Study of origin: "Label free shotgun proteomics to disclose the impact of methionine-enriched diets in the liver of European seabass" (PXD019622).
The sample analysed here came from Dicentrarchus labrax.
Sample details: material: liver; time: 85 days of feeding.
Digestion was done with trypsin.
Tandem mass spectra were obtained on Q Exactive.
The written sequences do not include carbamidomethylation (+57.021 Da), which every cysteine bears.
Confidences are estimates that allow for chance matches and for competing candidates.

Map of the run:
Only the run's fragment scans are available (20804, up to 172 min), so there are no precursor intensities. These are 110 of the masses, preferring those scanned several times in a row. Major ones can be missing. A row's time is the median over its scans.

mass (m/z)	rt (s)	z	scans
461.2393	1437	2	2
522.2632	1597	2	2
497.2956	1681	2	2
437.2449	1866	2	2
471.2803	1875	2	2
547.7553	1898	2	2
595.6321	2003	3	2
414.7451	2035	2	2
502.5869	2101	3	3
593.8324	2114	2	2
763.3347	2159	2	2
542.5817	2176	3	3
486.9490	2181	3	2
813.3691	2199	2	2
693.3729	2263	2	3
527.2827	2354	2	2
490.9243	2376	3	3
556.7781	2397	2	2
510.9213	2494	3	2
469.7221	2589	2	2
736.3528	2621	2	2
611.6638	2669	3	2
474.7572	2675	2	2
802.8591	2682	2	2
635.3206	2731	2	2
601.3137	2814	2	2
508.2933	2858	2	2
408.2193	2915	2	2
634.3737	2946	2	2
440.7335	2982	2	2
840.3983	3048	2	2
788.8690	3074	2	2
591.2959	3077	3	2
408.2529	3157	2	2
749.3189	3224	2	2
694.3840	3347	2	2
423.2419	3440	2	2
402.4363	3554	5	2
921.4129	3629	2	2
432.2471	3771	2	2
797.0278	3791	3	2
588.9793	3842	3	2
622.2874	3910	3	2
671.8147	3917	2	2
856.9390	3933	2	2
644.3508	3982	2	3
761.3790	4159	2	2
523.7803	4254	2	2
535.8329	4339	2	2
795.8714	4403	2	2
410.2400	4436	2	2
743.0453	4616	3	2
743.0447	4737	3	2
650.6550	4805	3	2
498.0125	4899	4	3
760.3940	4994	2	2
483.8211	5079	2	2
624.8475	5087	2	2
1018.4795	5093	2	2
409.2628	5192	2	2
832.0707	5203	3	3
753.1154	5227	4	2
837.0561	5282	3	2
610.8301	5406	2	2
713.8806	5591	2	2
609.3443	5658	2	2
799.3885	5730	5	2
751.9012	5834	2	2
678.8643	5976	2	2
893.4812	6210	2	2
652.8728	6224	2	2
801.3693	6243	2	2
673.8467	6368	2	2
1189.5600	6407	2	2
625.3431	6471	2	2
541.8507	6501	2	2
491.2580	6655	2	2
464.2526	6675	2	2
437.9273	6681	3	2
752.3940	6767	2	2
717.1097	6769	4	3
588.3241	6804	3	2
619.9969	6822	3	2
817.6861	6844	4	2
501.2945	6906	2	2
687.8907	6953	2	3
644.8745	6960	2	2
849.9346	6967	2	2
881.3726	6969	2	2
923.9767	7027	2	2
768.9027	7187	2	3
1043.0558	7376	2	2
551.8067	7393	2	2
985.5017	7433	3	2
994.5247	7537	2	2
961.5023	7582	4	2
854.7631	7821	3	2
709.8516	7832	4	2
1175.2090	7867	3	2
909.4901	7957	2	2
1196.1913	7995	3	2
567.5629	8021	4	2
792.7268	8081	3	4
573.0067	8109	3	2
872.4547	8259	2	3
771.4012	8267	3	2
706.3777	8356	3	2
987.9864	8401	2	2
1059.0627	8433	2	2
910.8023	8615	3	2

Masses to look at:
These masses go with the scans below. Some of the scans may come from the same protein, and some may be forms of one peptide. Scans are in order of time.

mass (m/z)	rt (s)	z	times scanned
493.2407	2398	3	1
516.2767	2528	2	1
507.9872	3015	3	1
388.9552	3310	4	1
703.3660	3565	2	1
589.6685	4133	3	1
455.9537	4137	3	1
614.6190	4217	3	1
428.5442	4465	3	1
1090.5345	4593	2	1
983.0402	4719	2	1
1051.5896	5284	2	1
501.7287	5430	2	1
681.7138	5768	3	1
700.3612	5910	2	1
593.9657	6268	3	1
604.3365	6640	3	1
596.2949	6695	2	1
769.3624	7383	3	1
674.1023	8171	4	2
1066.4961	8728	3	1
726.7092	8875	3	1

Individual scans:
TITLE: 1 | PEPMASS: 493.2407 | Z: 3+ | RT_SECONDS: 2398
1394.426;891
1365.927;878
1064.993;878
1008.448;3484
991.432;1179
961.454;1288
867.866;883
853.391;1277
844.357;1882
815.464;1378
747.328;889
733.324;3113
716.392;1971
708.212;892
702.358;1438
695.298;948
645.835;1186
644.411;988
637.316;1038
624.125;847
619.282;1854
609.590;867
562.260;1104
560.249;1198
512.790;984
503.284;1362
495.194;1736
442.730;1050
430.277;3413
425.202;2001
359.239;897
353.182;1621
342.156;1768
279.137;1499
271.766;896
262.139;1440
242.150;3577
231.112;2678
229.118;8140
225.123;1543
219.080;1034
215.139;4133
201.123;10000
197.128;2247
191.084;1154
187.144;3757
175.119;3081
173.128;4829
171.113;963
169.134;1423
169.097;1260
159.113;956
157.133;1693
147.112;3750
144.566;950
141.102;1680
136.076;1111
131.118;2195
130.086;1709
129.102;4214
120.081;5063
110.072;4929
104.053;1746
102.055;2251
Candidate: VEIQFQNGHYDK
Assignment confidence: very strong
Protein: acetyl-CoA carboxylase (acaca, A0A8C4HG19)
Identified fragments: y1 = 147.112, y2 = 262.139, y3 = 425.202, y4 = 562.260, y5 = 619.282, y6 = 733.324, y8 = 1008.448, b2 = 229.118, y1-H2O = 129.102, y1-NH3 = 130.086, y7-NH3 = 844.357, y8-NH3 = 991.432, y9-NH3^2 = 560.249, a2 = 201.123, immonium E = 102.055, immonium H = 110.072, immonium F = 120.081, immonium Y = 136.076

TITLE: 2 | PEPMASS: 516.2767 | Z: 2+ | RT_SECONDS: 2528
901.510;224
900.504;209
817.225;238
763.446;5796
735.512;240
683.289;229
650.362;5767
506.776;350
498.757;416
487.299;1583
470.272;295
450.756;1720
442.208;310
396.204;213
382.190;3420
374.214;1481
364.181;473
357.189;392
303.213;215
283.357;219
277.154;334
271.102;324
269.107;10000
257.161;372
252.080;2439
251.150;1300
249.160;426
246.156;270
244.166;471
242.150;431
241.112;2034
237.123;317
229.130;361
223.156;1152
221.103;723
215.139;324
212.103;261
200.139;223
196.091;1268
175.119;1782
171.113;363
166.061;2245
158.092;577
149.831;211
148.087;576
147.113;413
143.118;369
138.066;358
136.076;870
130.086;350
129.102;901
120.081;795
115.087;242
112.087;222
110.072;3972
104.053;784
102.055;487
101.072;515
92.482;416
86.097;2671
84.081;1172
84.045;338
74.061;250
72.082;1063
Candidate: MHLYLGAAR
Assignment confidence: very strong
Protein: acetyl-CoA carboxylase (acaca, A0A8C4HG19)
Identified fragments: y1 = 175.119, y2 = 246.156, y4 = 374.214, y5 = 487.299, y6 = 650.362, y7 = 763.446, y8 = 900.504, y8^2 = 450.756, b2 = 269.107, b3 = 382.190, y1-NH3 = 158.092, y2-NH3 = 229.130, y4-NH3 = 357.189, y5-NH3 = 470.272, b3-H2O = 364.181, a2 = 241.112, int. LG-CO = 143.118, int. LG = 171.113, int. HL-CO = 223.156, int. LGA = 242.150, int. LY-CO = 249.160, int. HL = 251.150, int. LY = 277.154, immonium L/I = 86.097, immonium M = 104.053, immonium H = 110.072, immonium R-NH3 = 112.087, immonium Y = 136.076, y8+i = 901.510

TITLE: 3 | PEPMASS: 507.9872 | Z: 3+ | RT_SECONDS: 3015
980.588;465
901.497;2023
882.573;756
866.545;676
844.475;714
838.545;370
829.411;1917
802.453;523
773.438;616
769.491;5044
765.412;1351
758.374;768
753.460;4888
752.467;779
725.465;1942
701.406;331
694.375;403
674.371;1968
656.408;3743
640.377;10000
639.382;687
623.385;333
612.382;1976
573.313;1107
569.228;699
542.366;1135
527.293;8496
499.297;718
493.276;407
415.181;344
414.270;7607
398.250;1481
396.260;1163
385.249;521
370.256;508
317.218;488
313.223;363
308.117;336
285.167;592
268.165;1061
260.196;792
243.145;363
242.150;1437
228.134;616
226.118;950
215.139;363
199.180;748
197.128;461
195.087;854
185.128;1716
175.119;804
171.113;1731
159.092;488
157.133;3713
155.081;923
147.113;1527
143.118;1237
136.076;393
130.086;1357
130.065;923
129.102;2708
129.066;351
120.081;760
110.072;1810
Candidate: RQLELLLNKPGLK
Assignment confidence: weak
Other contenders: RQLELILNKPGLK [weak]
These differ only by I and L, which have the same mass.
Protein: NADP-dependent oxidoreductase domain-containing protein (LOC127353522, A0A8C4NWF5)
Identified fragments (best match): y1 = 147.113, y2 = 260.196, y3 = 317.218, y4 = 414.270, y5 = 542.366, y6 = 656.408, y7 = 769.491, y7^2 = 385.249, y8 = 882.573, b2 = 285.167, b3 = 398.250, b4 = 527.293, b5 = 640.377, b6 = 753.460, b7 = 866.545, b8 = 980.588, y1-H2O = 129.102, y1-NH3 = 130.086, y4-H2O = 396.260, y6-NH3 = 639.382, y7-NH3 = 752.467, a3 = 370.256, a4 = 499.297, a5 = 612.382, a6 = 725.465, a7 = 838.545, int. GL-CO = 143.118, int. PG = 155.081, int. GL = 171.113, int. LN = 228.134, int. QL = 242.150, int. NK = 243.145, int. PGL = 268.165

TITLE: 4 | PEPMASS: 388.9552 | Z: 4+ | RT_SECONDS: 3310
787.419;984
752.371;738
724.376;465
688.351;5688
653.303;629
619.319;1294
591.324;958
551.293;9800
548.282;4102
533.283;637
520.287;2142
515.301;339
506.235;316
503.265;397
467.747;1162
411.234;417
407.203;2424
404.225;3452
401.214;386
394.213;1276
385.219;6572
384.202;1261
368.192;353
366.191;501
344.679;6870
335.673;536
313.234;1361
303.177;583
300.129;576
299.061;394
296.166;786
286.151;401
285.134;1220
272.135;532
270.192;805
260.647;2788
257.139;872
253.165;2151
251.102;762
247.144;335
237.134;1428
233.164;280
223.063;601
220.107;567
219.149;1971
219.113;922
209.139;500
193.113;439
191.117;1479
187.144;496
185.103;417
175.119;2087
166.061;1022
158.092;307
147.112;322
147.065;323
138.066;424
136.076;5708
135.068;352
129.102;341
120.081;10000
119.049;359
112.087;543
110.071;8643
Candidate: IRDYAFVHFTQR
Assignment confidence: very strong
Protein: APOBEC1 complementation factor (a1cf, A0A8P4FYY2)
Identified fragments: y1 = 175.119, y2 = 303.177, y3 = 404.225, y4 = 551.293, y5 = 688.351, y5^2 = 344.679, y6 = 787.419, y6^2 = 394.213, y7^2 = 467.747, y8^2 = 503.265, b2 = 270.192, b3 = 385.219, b3^2 = 193.113, b4 = 548.282, b5 = 619.319, y1-NH3 = 158.092, y2-NH3 = 286.151, y4-H2O = 533.283, y5-H2O^2 = 335.673, b2-NH3 = 253.165, b3-NH3 = 368.192, a4 = 520.287, a5 = 591.324, int. AF-CO = 191.117, int. VH-CO = 209.139, int. AF = 219.113, int. FV-CO = 219.149, int. VH = 237.134, int. FV = 247.144, int. HF-CO = 257.139, int. RD = 272.135, int. HF = 285.134, int. FVH = 384.202, int. RDYA = 506.235, immonium H = 110.071, immonium R-NH3 = 112.087, immonium F = 120.081, immonium Y = 136.076

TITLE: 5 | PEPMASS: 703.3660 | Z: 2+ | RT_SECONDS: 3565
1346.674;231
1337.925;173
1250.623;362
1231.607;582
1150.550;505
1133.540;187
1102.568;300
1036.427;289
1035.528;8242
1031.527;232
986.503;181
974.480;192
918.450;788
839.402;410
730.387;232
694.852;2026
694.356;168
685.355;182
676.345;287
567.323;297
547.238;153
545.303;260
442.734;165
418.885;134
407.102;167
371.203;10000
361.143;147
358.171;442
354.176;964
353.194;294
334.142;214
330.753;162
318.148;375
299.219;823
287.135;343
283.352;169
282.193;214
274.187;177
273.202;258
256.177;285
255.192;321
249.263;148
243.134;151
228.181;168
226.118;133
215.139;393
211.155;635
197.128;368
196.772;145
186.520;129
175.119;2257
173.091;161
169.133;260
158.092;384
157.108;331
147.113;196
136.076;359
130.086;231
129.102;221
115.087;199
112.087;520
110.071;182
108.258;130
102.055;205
Candidate: RVDPVYMGLAER
Assignment confidence: very strong
Protein: acetyl-CoA carboxylase (acaca, A0A8C4HG19)
Identified fragments: y1 = 175.119, y5 = 545.303, y6 = 676.345, y7 = 839.402, y9 = 1035.528, y10 = 1150.550, b2 = 256.177, b3 = 371.203, b5 = 567.323, b6 = 730.387, b8 = 918.450, b9 = 1031.527, b10 = 1102.568, b11 = 1231.607, y1-H2O = 157.108, y1-NH3 = 158.092, y2-NH3 = 287.135, y3-NH3 = 358.171, b3-H2O = 353.194, b3-NH3 = 354.176, a2 = 228.181, p-H2O^2 = 694.356, p-NH3^2 = 694.852, int. PV-CO = 169.133, int. PV = 197.128, immonium E = 102.055, immonium R-NH3 = 112.087, immonium Y = 136.076

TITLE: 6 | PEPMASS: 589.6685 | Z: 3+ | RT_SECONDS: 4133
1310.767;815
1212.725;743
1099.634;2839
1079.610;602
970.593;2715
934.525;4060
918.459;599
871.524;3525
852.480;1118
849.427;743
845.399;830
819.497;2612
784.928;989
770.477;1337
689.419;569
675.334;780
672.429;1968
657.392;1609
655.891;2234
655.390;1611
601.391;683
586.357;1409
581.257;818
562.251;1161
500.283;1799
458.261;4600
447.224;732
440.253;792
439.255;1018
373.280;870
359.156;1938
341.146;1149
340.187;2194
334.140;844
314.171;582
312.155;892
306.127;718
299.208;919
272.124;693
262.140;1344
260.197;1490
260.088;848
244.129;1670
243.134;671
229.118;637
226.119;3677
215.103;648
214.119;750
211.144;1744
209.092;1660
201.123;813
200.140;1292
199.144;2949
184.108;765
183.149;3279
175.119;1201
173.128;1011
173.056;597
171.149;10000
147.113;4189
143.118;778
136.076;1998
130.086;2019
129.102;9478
Candidate: VVDGSPIEVTLAKPVDK
Assignment confidence: very strong
Protein: APOBEC1 complementation factor (a1cf, A0A8P4FYY2)
Identified fragments: y1 = 147.113, y2 = 262.140, y4 = 458.261, y5 = 586.357, y6 = 657.392, y7 = 770.477, y8 = 871.524, y9 = 970.593, y10 = 1099.634, y11 = 1212.725, y12^2 = 655.390, y15^2 = 784.928, b2 = 199.144, b3 = 314.171, y1-H2O = 129.102, y1-NH3 = 130.086, y2-H2O = 244.129, y4-H2O = 440.253, a2 = 171.149, int. DG = 173.056, int. VT-CO = 173.128, int. PI-CO = 183.149, int. AK = 200.140, int. VT = 201.123, int. PI = 211.144, int. VD = 215.103, int. EV = 229.118, int. IE = 243.134, int. DGS = 260.088, int. VDG = 272.124, int. PVD = 312.155, int. PIE = 340.187, int. VDGS = 359.156, int. PIEV = 439.255, y12^2+i = 655.891
Another precursor seems to contribute: VGGIYTVIQTK (2+), giving b3 = 214.119, y6 = 689.419, y7 = 852.480, y10 = 1079.610

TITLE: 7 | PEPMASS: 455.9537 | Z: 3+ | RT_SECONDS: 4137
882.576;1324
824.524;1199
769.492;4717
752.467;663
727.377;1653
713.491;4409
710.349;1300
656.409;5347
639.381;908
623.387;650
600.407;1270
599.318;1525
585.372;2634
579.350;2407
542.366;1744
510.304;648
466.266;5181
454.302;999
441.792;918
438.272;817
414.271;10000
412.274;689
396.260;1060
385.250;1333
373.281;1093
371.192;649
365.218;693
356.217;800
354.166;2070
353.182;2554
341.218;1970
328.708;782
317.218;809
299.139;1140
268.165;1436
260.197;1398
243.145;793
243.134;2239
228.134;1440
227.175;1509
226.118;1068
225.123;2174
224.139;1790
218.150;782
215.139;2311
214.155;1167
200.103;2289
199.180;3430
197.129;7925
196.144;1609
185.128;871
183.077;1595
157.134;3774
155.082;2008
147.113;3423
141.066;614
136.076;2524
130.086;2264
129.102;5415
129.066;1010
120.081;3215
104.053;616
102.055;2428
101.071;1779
Candidate: QLELLLNKPGLK
Assignment confidence: weak
Other contenders: QLELILNKPGLK [weak]
These differ only by I and L, which have the same mass.
Protein: NADP-dependent oxidoreductase domain-containing protein (LOC127353522, A0A8C4NWF5)
Identified fragments (best match): y1 = 147.113, y2 = 260.197, y3 = 317.218, y4 = 414.271, y5 = 542.366, y6 = 656.409, y6^2 = 328.708, y7 = 769.492, y7^2 = 385.250, y8 = 882.576, y8^2 = 441.792, b3 = 371.192, y1-H2O = 129.102, y1-NH3 = 130.086, y4-H2O = 396.260, y6-NH3 = 639.381, y7-NH3 = 752.467, b2-H2O = 224.139, b2-NH3 = 225.123, b3-H2O = 353.182, b3-NH3 = 354.166, b4-H2O = 466.266, b5-H2O = 579.350, a1 = 101.071, a2 = 214.155, int. PG = 155.082, int. LL-CO = 199.180, int. LE-CO = 215.139, int. LL = 227.175, int. LN = 228.134, int. LE = 243.134, int. NK = 243.145, int. PGL = 268.165, int. LLN = 341.218, int. LEL = 356.217, int. LLLN = 454.302, immonium E = 102.055

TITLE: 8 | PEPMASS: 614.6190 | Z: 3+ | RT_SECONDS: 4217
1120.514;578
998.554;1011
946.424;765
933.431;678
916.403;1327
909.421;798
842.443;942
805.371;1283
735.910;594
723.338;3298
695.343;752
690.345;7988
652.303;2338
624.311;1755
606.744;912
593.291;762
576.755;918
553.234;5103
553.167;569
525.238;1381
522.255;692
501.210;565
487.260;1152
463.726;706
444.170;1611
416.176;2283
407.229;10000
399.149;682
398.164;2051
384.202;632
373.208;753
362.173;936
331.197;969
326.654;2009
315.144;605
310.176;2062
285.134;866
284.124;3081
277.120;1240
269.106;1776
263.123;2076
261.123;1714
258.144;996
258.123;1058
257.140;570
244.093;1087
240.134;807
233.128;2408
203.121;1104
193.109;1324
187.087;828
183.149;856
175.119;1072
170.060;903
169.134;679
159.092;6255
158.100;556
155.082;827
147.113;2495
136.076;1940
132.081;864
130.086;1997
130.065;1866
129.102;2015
Candidate: HMFHVAWQDPADPYK
Assignment confidence: very strong
Protein: acetyl-CoA carboxylase (acaca, A0A8C4HG19)
Identified fragments: y1 = 147.113, y2 = 310.176, y3 = 407.229, y4 = 522.255, y5 = 593.291, y6 = 690.345, y7 = 805.371, y8 = 933.431, b2 = 269.106, b3 = 416.176, b4 = 553.234, b4^2 = 277.120, b5 = 652.303, b5^2 = 326.654, b6 = 723.338, b6^2 = 362.173, b7 = 909.421, b9^2 = 576.755, y1-H2O = 129.102, y1-NH3 = 130.086, y8-NH3 = 916.403, b3-H2O = 398.164, a4 = 525.238, a5 = 624.311, a6 = 695.343, int. PY-CO = 233.128, int. QD = 244.093, int. FH-CO = 257.140, int. AW = 258.123, int. PY = 261.123, int. DPA = 284.124, int. FH = 285.134, int. WQ = 315.144, int. FHV = 384.202, int. DPAD = 399.149, int. AWQD = 501.210, immonium Y = 136.076, immonium W = 159.092

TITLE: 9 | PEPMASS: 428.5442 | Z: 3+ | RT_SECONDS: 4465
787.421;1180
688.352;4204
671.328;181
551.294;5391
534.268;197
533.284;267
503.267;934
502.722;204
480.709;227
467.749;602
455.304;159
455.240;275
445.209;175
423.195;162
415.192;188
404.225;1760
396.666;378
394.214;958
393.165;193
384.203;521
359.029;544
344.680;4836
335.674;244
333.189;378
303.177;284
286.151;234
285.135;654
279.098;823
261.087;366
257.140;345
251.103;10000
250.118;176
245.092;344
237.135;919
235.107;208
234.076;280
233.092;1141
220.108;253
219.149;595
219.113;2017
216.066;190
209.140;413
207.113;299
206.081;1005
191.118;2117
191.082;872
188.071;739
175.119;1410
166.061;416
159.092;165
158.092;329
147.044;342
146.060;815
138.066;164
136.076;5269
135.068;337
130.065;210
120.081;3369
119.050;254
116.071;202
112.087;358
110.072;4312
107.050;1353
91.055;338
Compared with scan 4, this peptide measures about 269.18 Da lighter. The peaks in common include that scan's y3, y4, y5, y5^2, y6, y6^2, y7^2 and y8^2. Shifted by that mass: that scan's b4 to 279.098 (b2 here).
Candidate: DYAFVHFTQR
Assignment confidence: very strong
Protein: APOBEC1 complementation factor (a1cf, A0A8P4FYY2)
Identified fragments: y1 = 175.119, y2 = 303.177, y3 = 404.225, y4 = 551.294, y5 = 688.352, y5^2 = 344.680, y6 = 787.421, y6^2 = 394.214, y7^2 = 467.749, y8^2 = 503.267, b2 = 279.098, y1-NH3 = 158.092, y2-NH3 = 286.151, y4-H2O = 533.284, y4-NH3 = 534.268, y5-NH3 = 671.328, y5-H2O^2 = 335.674, b2-H2O = 261.087, a2 = 251.103, int. AF-CO = 191.118, int. YA-CO = 207.113, int. VH-CO = 209.140, int. AF = 219.113, int. YA = 235.107, int. VH = 237.135, int. HF-CO = 257.140, int. HF = 285.135, int. FVH = 384.203, int. AFVH = 455.240, immonium H = 110.072, immonium R-NH3 = 112.087, immonium F = 120.081, immonium Y = 136.076

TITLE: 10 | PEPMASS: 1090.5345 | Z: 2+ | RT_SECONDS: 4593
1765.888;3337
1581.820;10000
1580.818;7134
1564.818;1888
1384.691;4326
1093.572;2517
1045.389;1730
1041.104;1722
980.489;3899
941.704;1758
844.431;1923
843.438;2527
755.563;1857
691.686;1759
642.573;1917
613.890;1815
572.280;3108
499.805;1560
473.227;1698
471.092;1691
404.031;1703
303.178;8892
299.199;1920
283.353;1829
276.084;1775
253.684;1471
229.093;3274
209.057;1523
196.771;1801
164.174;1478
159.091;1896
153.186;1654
Candidate: NNWGQPVYQLHSAIGPDQR
Assignment confidence: very strong
Protein: APOBEC1 complementation factor (a1cf, A0A8P4FYY2)
Identified fragments: y2 = 303.178, y5 = 572.280, y8 = 843.438, y9 = 980.489, y10 = 1093.572, y12 = 1384.691, y14 = 1580.818, y16 = 1765.888, b2 = 229.093, immonium W = 159.091, y14+i = 1581.820

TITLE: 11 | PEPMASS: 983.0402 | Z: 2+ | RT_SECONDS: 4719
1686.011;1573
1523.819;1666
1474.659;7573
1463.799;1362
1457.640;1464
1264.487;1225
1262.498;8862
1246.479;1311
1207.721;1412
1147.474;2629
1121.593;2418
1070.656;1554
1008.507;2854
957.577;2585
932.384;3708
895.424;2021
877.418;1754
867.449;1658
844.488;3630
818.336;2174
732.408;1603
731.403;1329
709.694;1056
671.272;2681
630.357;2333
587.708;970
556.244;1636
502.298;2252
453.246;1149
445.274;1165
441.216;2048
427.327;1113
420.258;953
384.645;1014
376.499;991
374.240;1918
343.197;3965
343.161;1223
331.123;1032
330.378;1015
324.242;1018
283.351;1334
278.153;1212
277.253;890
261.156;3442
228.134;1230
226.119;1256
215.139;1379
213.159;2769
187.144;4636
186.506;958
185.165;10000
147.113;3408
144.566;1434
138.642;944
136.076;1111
Candidate: TIQVDNSHIILTGAGALNK
Assignment confidence: very strong
Protein: acetyl-CoA carboxylase (acaca, A0A8C4HG19)
Identified fragments: y1 = 147.113, y2 = 261.156, y3 = 374.240, y4 = 445.274, y5 = 502.298, y7 = 630.357, y8 = 731.403, y9 = 844.488, y10 = 957.577, y11 = 1070.656, y12 = 1207.721, y15 = 1523.819, b2 = 215.139, b3 = 343.197, b8 = 895.424, b9 = 1008.507, b10 = 1121.593, b8-H2O = 877.418, a2 = 187.144, int. QV = 228.134, int. QVD = 343.161

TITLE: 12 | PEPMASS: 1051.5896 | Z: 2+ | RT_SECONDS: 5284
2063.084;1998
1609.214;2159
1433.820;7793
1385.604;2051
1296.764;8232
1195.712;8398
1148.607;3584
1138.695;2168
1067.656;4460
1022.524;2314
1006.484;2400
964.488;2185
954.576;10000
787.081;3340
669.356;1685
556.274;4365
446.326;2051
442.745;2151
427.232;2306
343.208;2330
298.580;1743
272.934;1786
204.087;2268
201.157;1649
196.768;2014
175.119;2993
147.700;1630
Candidate: VQQAELHTGALPSIQAVALR
Assignment confidence: strong
Protein: acetyl-CoA carboxylase (acaca, A0A8C4HG19)
Identified fragments: y1 = 175.119, y9 = 954.576, y10 = 1067.656, y11 = 1138.695, y12 = 1195.712, y13 = 1296.764, y14 = 1433.820, b4 = 427.232, b5 = 556.274, b6 = 669.356, b9 = 964.488, b11 = 1148.607

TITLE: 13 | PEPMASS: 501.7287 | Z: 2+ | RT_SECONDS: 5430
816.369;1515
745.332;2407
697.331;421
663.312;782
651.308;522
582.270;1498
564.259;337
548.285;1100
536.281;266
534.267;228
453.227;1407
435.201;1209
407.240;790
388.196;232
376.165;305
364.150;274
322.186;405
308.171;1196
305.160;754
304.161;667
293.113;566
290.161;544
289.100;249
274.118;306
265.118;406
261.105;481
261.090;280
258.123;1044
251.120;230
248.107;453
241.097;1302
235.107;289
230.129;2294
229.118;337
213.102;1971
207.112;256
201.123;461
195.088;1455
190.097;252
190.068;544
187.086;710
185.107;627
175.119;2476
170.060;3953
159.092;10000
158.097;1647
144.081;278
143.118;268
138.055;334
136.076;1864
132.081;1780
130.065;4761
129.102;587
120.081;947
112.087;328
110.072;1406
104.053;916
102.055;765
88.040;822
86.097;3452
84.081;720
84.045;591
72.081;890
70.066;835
Candidate: WAYEMFR
Assignment confidence: very strong
Protein: acetyl-CoA carboxylase (acaca, A0A8C4HG19)
Identified fragments: y1 = 175.119, y2 = 322.186, y3 = 453.227, y4 = 582.270, y5 = 745.332, y6 = 816.369, b2 = 258.123, y2-NH3 = 305.160, y4-H2O = 564.259, a2 = 230.129, int. AYE = 364.150, immonium E-H2O = 84.045, immonium E = 102.055, immonium M = 104.053, immonium R-NH3 = 112.087, immonium F = 120.081, immonium Y = 136.076, immonium W = 159.092

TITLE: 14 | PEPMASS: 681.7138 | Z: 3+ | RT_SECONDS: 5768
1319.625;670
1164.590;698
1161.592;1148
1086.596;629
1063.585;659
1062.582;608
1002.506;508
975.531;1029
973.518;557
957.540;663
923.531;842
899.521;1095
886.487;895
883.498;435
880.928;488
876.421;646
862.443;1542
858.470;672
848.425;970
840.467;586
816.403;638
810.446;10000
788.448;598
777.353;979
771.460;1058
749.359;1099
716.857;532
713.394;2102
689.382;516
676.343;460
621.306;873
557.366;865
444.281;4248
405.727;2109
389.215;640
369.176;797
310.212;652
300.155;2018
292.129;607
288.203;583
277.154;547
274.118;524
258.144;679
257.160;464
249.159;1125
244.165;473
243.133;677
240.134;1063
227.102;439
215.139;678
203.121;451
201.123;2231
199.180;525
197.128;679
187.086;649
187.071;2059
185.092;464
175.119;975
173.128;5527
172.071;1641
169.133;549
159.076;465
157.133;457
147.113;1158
Candidate: EYKQPVLVYIPPQAELR
Assignment confidence: strong
Protein: acetyl-CoA carboxylase (acaca, A0A8C4HG19)
Identified fragments: y1 = 175.119, y2 = 288.203, y6 = 713.394, y7 = 810.446, y7^2 = 405.727, y8 = 923.531, y9 = 1086.596, b7 = 858.470, b8 = 957.540, b7-H2O = 840.467, int. PVL = 310.212
Another precursor seems to contribute: SLGELIQTMNGAK (2+), giving y1 = 147.113, b2 = 201.123, b3 = 258.144, y4 = 389.215, y6 = 621.306, y7 = 749.359, y8 = 862.443, y9 = 975.531, y11 = 1161.592

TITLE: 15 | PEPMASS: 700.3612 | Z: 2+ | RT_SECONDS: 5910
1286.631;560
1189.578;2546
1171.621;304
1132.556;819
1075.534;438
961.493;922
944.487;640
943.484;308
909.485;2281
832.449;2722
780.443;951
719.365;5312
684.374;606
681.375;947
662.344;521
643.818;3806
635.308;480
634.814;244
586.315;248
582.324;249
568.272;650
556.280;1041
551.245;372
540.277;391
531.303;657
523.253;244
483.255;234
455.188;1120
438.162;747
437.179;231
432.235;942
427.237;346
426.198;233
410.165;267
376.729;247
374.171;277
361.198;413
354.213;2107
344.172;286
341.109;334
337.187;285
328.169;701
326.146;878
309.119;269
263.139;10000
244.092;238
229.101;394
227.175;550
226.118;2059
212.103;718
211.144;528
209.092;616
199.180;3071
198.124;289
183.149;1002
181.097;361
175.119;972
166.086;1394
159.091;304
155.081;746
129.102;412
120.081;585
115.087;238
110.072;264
Candidate: LPGGNEIGMVAWR
Assignment confidence: very strong
Protein: acetyl-CoA carboxylase (acaca, A0A8C4HG19)
Identified fragments: y1 = 175.119, y2 = 361.198, y3 = 432.235, y4 = 531.303, y5 = 662.344, y6 = 719.365, y7 = 832.449, y8 = 961.493, y9 = 1075.534, y10 = 1132.556, y11 = 1189.578, y12 = 1286.631, y12^2 = 643.818, b2 = 211.144, b6 = 568.272, y2-NH3 = 344.172, y8-H2O = 943.484, y12-H2O^2 = 634.814, y12-NH3^2 = 635.308, b6-NH3 = 551.245, a2 = 183.149, a6 = 540.277, int. PGG = 212.103, int. PGGN = 326.146, int. PGGNE = 455.188, immonium W = 159.091

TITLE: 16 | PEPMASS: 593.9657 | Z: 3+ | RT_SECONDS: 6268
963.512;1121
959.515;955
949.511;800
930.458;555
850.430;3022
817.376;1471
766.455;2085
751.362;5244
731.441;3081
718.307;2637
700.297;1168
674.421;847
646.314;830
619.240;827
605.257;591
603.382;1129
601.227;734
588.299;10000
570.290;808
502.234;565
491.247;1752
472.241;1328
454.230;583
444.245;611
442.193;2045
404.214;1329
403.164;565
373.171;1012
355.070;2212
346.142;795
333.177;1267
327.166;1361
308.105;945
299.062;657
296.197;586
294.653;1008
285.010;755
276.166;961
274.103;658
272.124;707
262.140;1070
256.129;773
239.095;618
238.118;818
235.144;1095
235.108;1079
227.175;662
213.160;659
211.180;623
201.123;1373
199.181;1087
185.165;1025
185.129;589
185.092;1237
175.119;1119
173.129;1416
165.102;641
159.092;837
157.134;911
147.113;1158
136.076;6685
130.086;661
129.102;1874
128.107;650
Candidate: VTDGVMDVIVYPSAADK
Assignment confidence: very strong
Protein: APOBEC1 complementation factor (a1cf, A0A8P4FYY2)
Identified fragments: y1 = 147.113, y2 = 262.140, y3 = 333.177, y4 = 404.214, y5 = 491.247, y6 = 588.299, y6^2 = 294.653, y7 = 751.362, y8 = 850.430, y9 = 963.512, b2 = 201.123, b4 = 373.171, b5 = 472.241, b7 = 718.307, b8 = 817.376, b9 = 930.458, y1-H2O = 129.102, y1-NH3 = 130.086, y6-H2O = 570.290, y12-NH3^2 = 646.314, b5-H2O = 454.230, b7-H2O = 700.297, a2 = 173.129, a5 = 444.245, int. PS = 185.092, int. VI-CO = 185.165, int. VI = 213.160, int. PSA-H2O = 238.118, int. PSA = 256.129, int. DGV = 272.124, int. TDG = 274.103, int. PSAA = 327.166, int. VMD = 346.142, int. DGVM = 403.164, int. PSAAD = 442.193, immonium Y = 136.076

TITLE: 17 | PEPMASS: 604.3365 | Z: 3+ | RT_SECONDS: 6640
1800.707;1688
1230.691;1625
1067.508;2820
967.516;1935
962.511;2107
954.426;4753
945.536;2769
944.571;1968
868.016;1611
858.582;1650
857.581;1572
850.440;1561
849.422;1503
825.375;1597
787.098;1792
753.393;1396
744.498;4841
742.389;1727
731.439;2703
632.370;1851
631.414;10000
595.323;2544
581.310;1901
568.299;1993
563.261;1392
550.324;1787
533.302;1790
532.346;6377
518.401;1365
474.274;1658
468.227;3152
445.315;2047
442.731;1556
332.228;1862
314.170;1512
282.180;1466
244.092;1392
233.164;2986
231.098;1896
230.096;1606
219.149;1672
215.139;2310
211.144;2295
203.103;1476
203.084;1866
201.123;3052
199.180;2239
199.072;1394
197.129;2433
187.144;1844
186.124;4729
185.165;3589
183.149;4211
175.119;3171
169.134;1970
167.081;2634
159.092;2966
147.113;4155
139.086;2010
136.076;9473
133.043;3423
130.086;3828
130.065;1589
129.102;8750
Candidate: CPPLLEDELLVSIGKK
Assignment confidence: strong
Protein: NADP-dependent oxidoreductase domain-containing protein (LOC127353522, A0A8C4NWF5)
Identified fragments: y1 = 147.113, y3 = 332.228, y4 = 445.315, y5 = 532.346, y6 = 631.414, y7 = 744.498, y8 = 857.581, y11 = 1230.691, b4 = 468.227, b5 = 581.310, b7 = 825.375, b8 = 954.426, b9 = 1067.508, y1-H2O = 129.102, y1-NH3 = 130.086, a1 = 133.043, a2 = 230.096, int. PPLLE = 550.324, int. PLLED = 568.299, y8+i = 858.582

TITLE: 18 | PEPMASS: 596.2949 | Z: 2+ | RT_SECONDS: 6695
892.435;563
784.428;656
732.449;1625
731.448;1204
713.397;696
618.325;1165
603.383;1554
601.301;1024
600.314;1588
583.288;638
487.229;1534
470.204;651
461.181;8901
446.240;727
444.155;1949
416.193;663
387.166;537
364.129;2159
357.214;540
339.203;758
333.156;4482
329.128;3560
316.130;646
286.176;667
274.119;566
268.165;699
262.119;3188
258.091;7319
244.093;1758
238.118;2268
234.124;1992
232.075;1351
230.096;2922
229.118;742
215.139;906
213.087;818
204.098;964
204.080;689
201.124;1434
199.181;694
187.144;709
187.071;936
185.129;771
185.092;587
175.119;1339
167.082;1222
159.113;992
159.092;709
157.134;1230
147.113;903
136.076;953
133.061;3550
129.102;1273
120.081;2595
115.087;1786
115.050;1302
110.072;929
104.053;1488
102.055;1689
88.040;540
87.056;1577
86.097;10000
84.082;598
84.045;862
Candidate: NFALTAIPCAN
Assignment confidence: very strong
Protein: acetyl-CoA carboxylase (acaca, A0A8C4HG19)
Identified fragments: y1 = 133.061, y2 = 204.098, y3 = 364.129, y4 = 461.181, b2 = 262.119, b3 = 333.156, b4 = 446.240, b6 = 618.325, y1-H2O = 115.050, y2-NH3 = 187.071, y4-NH3 = 444.155, b3-NH3 = 316.130, b6-H2O = 600.314, b6-NH3 = 601.301, b7-H2O = 713.397, a1 = 87.056, a2 = 234.124, int. AL-CO = 157.134, int. AL = 185.129, int. LT-CO = 187.144, int. CA-CO = 204.080, int. LT = 215.139, int. PC-CO = 230.096, int. CA = 232.075, int. PC = 258.091, int. ALT-H2O = 268.165, int. ALT = 286.176, int. PCA = 329.128, int. ALTA = 357.214, immonium L/I = 86.097, immonium F = 120.081

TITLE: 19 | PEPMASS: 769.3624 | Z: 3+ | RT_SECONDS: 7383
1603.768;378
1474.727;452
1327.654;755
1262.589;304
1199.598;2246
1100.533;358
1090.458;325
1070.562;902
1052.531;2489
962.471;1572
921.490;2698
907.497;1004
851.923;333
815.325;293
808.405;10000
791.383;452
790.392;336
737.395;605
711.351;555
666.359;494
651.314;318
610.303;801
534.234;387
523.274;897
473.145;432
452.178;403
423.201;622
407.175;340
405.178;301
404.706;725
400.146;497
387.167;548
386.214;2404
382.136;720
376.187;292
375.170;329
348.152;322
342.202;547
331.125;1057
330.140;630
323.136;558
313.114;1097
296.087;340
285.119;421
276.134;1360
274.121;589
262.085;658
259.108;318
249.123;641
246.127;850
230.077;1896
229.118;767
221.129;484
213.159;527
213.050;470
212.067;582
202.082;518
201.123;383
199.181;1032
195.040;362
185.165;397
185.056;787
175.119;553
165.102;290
Candidate: DNTCIVEFQFMLPTSHPNR
Assignment confidence: very strong
Protein: acetyl-CoA carboxylase (acaca, A0A8C4HG19)
Identified fragments: y1 = 175.119, y3 = 386.214, y4 = 523.274, y5 = 610.303, y6 = 711.351, y7 = 808.405, y7^2 = 404.706, y8 = 921.490, y9 = 1052.531, y10 = 1199.598, y11 = 1327.654, y12 = 1474.727, y13 = 1603.768, y14^2 = 851.923, b2 = 230.077, b3 = 331.125, y7-H2O = 790.392, y7-NH3 = 791.383, b2-H2O = 212.067, b2-NH3 = 213.050, b3-H2O = 313.114, b4-H2O = 473.145, b7-NH3 = 815.325, b9-NH3 = 1090.458, a2 = 202.082, int. IV-CO = 185.165, int. VE-CO = 201.123, int. IV = 213.159, int. VE = 229.118, int. CI-CO = 246.127, int. TC = 262.085, int. CI = 274.121, int. FQ = 276.134, int. IVE = 342.202, int. TCI = 375.170, int. VEF = 376.187, int. EFQ-H2O = 387.167, int. EFQ = 405.178, int. QFM = 407.175, int. FQF = 423.201

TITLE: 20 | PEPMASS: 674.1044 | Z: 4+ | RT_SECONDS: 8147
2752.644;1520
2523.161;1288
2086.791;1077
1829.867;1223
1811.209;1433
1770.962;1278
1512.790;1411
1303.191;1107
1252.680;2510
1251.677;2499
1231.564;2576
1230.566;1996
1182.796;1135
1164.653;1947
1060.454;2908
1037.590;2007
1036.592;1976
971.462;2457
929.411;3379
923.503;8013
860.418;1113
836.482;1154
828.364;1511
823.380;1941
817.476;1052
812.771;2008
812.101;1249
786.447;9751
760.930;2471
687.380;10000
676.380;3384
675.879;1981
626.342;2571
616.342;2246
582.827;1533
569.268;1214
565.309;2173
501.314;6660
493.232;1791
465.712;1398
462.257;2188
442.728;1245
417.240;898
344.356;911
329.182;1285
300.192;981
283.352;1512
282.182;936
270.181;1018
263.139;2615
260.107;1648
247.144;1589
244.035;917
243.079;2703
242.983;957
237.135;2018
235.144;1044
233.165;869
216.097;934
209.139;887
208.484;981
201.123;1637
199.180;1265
Candidate: MQAERPDTMLGIVSGALHVADVNLR
Assignment confidence: very strong
Protein: acetyl-CoA carboxylase (acaca, A0A8C4HG19)
Identified fragments: y4 = 501.314, y5 = 616.342, y6 = 687.380, y7 = 786.447, y8 = 923.503, y8^2 = 462.257, y9 = 1036.592, y11 = 1164.653, y11^2 = 582.827, y12 = 1251.677, y12^2 = 626.342, y13^2 = 675.879, y15^2 = 760.930, y16^2 = 817.476, y23^3 = 812.101, b2 = 260.107, b7 = 828.364, b8 = 929.411, b9 = 1060.454, b11 = 1230.566, b2-NH3 = 243.079, int. HV-CO = 209.139, int. SGA = 216.097, int. HV = 237.135, int. GIV = 270.181, int. IVS-H2O = 282.182, int. IVS = 300.192, int. SGAL = 329.182, y9+i = 1037.590, b11+i = 1231.564, y12+i = 1252.680

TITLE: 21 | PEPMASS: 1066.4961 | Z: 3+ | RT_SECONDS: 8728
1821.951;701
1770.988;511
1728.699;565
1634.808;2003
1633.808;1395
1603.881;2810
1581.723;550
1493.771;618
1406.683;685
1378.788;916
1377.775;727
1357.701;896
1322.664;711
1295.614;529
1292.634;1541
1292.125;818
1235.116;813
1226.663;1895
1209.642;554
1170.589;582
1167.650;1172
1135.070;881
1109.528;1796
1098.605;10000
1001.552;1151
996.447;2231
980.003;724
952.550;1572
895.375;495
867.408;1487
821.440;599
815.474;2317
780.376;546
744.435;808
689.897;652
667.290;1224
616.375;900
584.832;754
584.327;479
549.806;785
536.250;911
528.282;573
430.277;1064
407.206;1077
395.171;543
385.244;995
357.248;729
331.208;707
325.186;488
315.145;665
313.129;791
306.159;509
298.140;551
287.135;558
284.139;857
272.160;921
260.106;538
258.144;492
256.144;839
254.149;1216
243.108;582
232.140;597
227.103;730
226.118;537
Candidate: GSWQNGFFDHGSFMEIMQPWAQSVVVGR
Assignment confidence: strong
Protein: acetyl-CoA carboxylase (acaca, A0A8C4HG19)
Identified fragments: y2 = 232.140, y3 = 331.208, y4 = 430.277, y6 = 616.375, y7 = 744.435, y8 = 815.474, y9 = 1001.552, y10 = 1098.605, y10^2 = 549.806, y11 = 1226.663, y12 = 1357.701, y11-NH3 = 1209.642, b3-H2O = 313.129, int. AQS = 287.135, int. SVVV = 385.244

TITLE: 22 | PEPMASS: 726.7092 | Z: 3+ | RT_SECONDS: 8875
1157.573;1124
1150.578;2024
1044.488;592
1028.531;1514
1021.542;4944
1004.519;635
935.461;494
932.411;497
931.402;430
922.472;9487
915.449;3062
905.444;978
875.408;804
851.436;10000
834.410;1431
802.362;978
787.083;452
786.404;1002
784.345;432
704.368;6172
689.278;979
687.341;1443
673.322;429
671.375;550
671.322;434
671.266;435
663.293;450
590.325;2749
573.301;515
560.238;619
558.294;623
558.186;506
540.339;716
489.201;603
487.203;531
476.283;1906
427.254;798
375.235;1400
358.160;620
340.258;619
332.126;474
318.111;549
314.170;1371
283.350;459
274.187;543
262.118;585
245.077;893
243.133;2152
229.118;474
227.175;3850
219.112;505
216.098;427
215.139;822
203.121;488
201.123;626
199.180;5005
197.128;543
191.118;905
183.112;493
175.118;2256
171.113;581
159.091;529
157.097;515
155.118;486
Candidate: LLLEAMDELEVAFNNTTVR
Assignment confidence: very strong
Protein: acetyl-CoA carboxylase (acaca, A0A8C4HG19)
Identified fragments: y1 = 175.118, y2 = 274.187, y3 = 375.235, y4 = 476.283, y5 = 590.325, y6 = 704.368, y7 = 851.436, y8 = 922.472, y9 = 1021.542, y10 = 1150.578, b2 = 227.175, b3 = 340.258, b5 = 540.339, b6 = 671.375, b7 = 786.404, b8 = 915.449, b9 = 1028.531, b10 = 1157.573, y5-NH3 = 573.301, y6-NH3 = 687.341, y7-NH3 = 834.410, y8-NH3 = 905.444, y9-NH3 = 1004.519, a2 = 199.180, int. VA = 171.113, int. TV-H2O = 183.112, int. AF-CO = 191.118, int. TV = 201.123, int. LE-CO = 215.139, int. NT = 216.098, int. AF = 219.112, int. EV = 229.118, int. LE = 243.133, int. DE = 245.077, int. FN = 262.118, int. LEA = 314.170, int. AMD = 318.111, int. EAM = 332.126, int. DEL = 358.160, int. LLEA = 427.254, int. DELE = 487.203, int. MDEL = 489.201

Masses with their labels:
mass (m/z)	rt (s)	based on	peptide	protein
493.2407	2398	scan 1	VEIQFQNGHYDK	acaca
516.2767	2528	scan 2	MHLYLGAAR	acaca
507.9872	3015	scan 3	RQLELLLNKPGLK (I or L uncertain)	NADP-dependent oxidoreductase domain-containing protein (A0A8C4NWF5)
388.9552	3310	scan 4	IRDYAFVHFTQR	a1cf
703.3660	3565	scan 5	RVDPVYMGLAER	acaca
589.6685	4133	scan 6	VVDGSPIEVTLAKPVDK	a1cf
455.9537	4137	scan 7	QLELLLNKPGLK (I or L uncertain)	NADP-dependent oxidoreductase domain-containing protein (A0A8C4NWF5)
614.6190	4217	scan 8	HMFHVAWQDPADPYK	acaca
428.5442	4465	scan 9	DYAFVHFTQR	a1cf
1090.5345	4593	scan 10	NNWGQPVYQLHSAIGPDQR	a1cf
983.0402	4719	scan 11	TIQVDNSHIILTGAGALNK	acaca
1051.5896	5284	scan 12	VQQAELHTGALPSIQAVALR	acaca
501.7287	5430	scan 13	WAYEMFR	acaca
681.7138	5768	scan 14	EYKQPVLVYIPPQAELR	acaca
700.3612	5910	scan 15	LPGGNEIGMVAWR	acaca
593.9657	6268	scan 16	VTDGVMDVIVYPSAADK	a1cf
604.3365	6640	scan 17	CPPLLEDELLVSIGKK	NADP-dependent oxidoreductase domain-containing protein (A0A8C4NWF5)
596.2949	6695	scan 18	NFALTAIPCAN	acaca
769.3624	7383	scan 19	DNTCIVEFQFMLPTSHPNR	acaca
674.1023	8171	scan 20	MQAERPDTMLGIVSGALHVADVNLR	acaca
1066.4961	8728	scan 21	GSWQNGFFDHGSFMEIMQPWAQSVVVGR	acaca
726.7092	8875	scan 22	LLLEAMDELEVAFNNTTVR	acaca

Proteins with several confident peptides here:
- Scans 1, 2, 5, 8, 11, 12, 13, 14, 15, 18, 19, 20, 21 and 22: 14 peptides of acetyl-CoA carboxylase (acaca, A0A8C4HG19). These scans cover residues 178-184, 659-683, 864-883, 1035-1046, 1211-1229, 1463-1473, 1476-1484, 1524-1542, 1733-1745, 1814-1828, 1920-1938, 2030-2057, 2155-2171 and 2221-2232 of its 2429 residues.
- Scans 3, 7 and 17: 3 peptides of NADP-dependent oxidoreductase domain-containing protein (LOC127353522, A0A8C4NWF5). These scans cover residues 174-186 and 235-250 of its 341 residues.
- Scans 4, 6, 9, 10 and 16: 5 peptides of APOBEC1 complementation factor (a1cf, A0A8P4FYY2). These scans cover residues 160-176, 266-277, 291-307 and 475-493 of its 565 residues.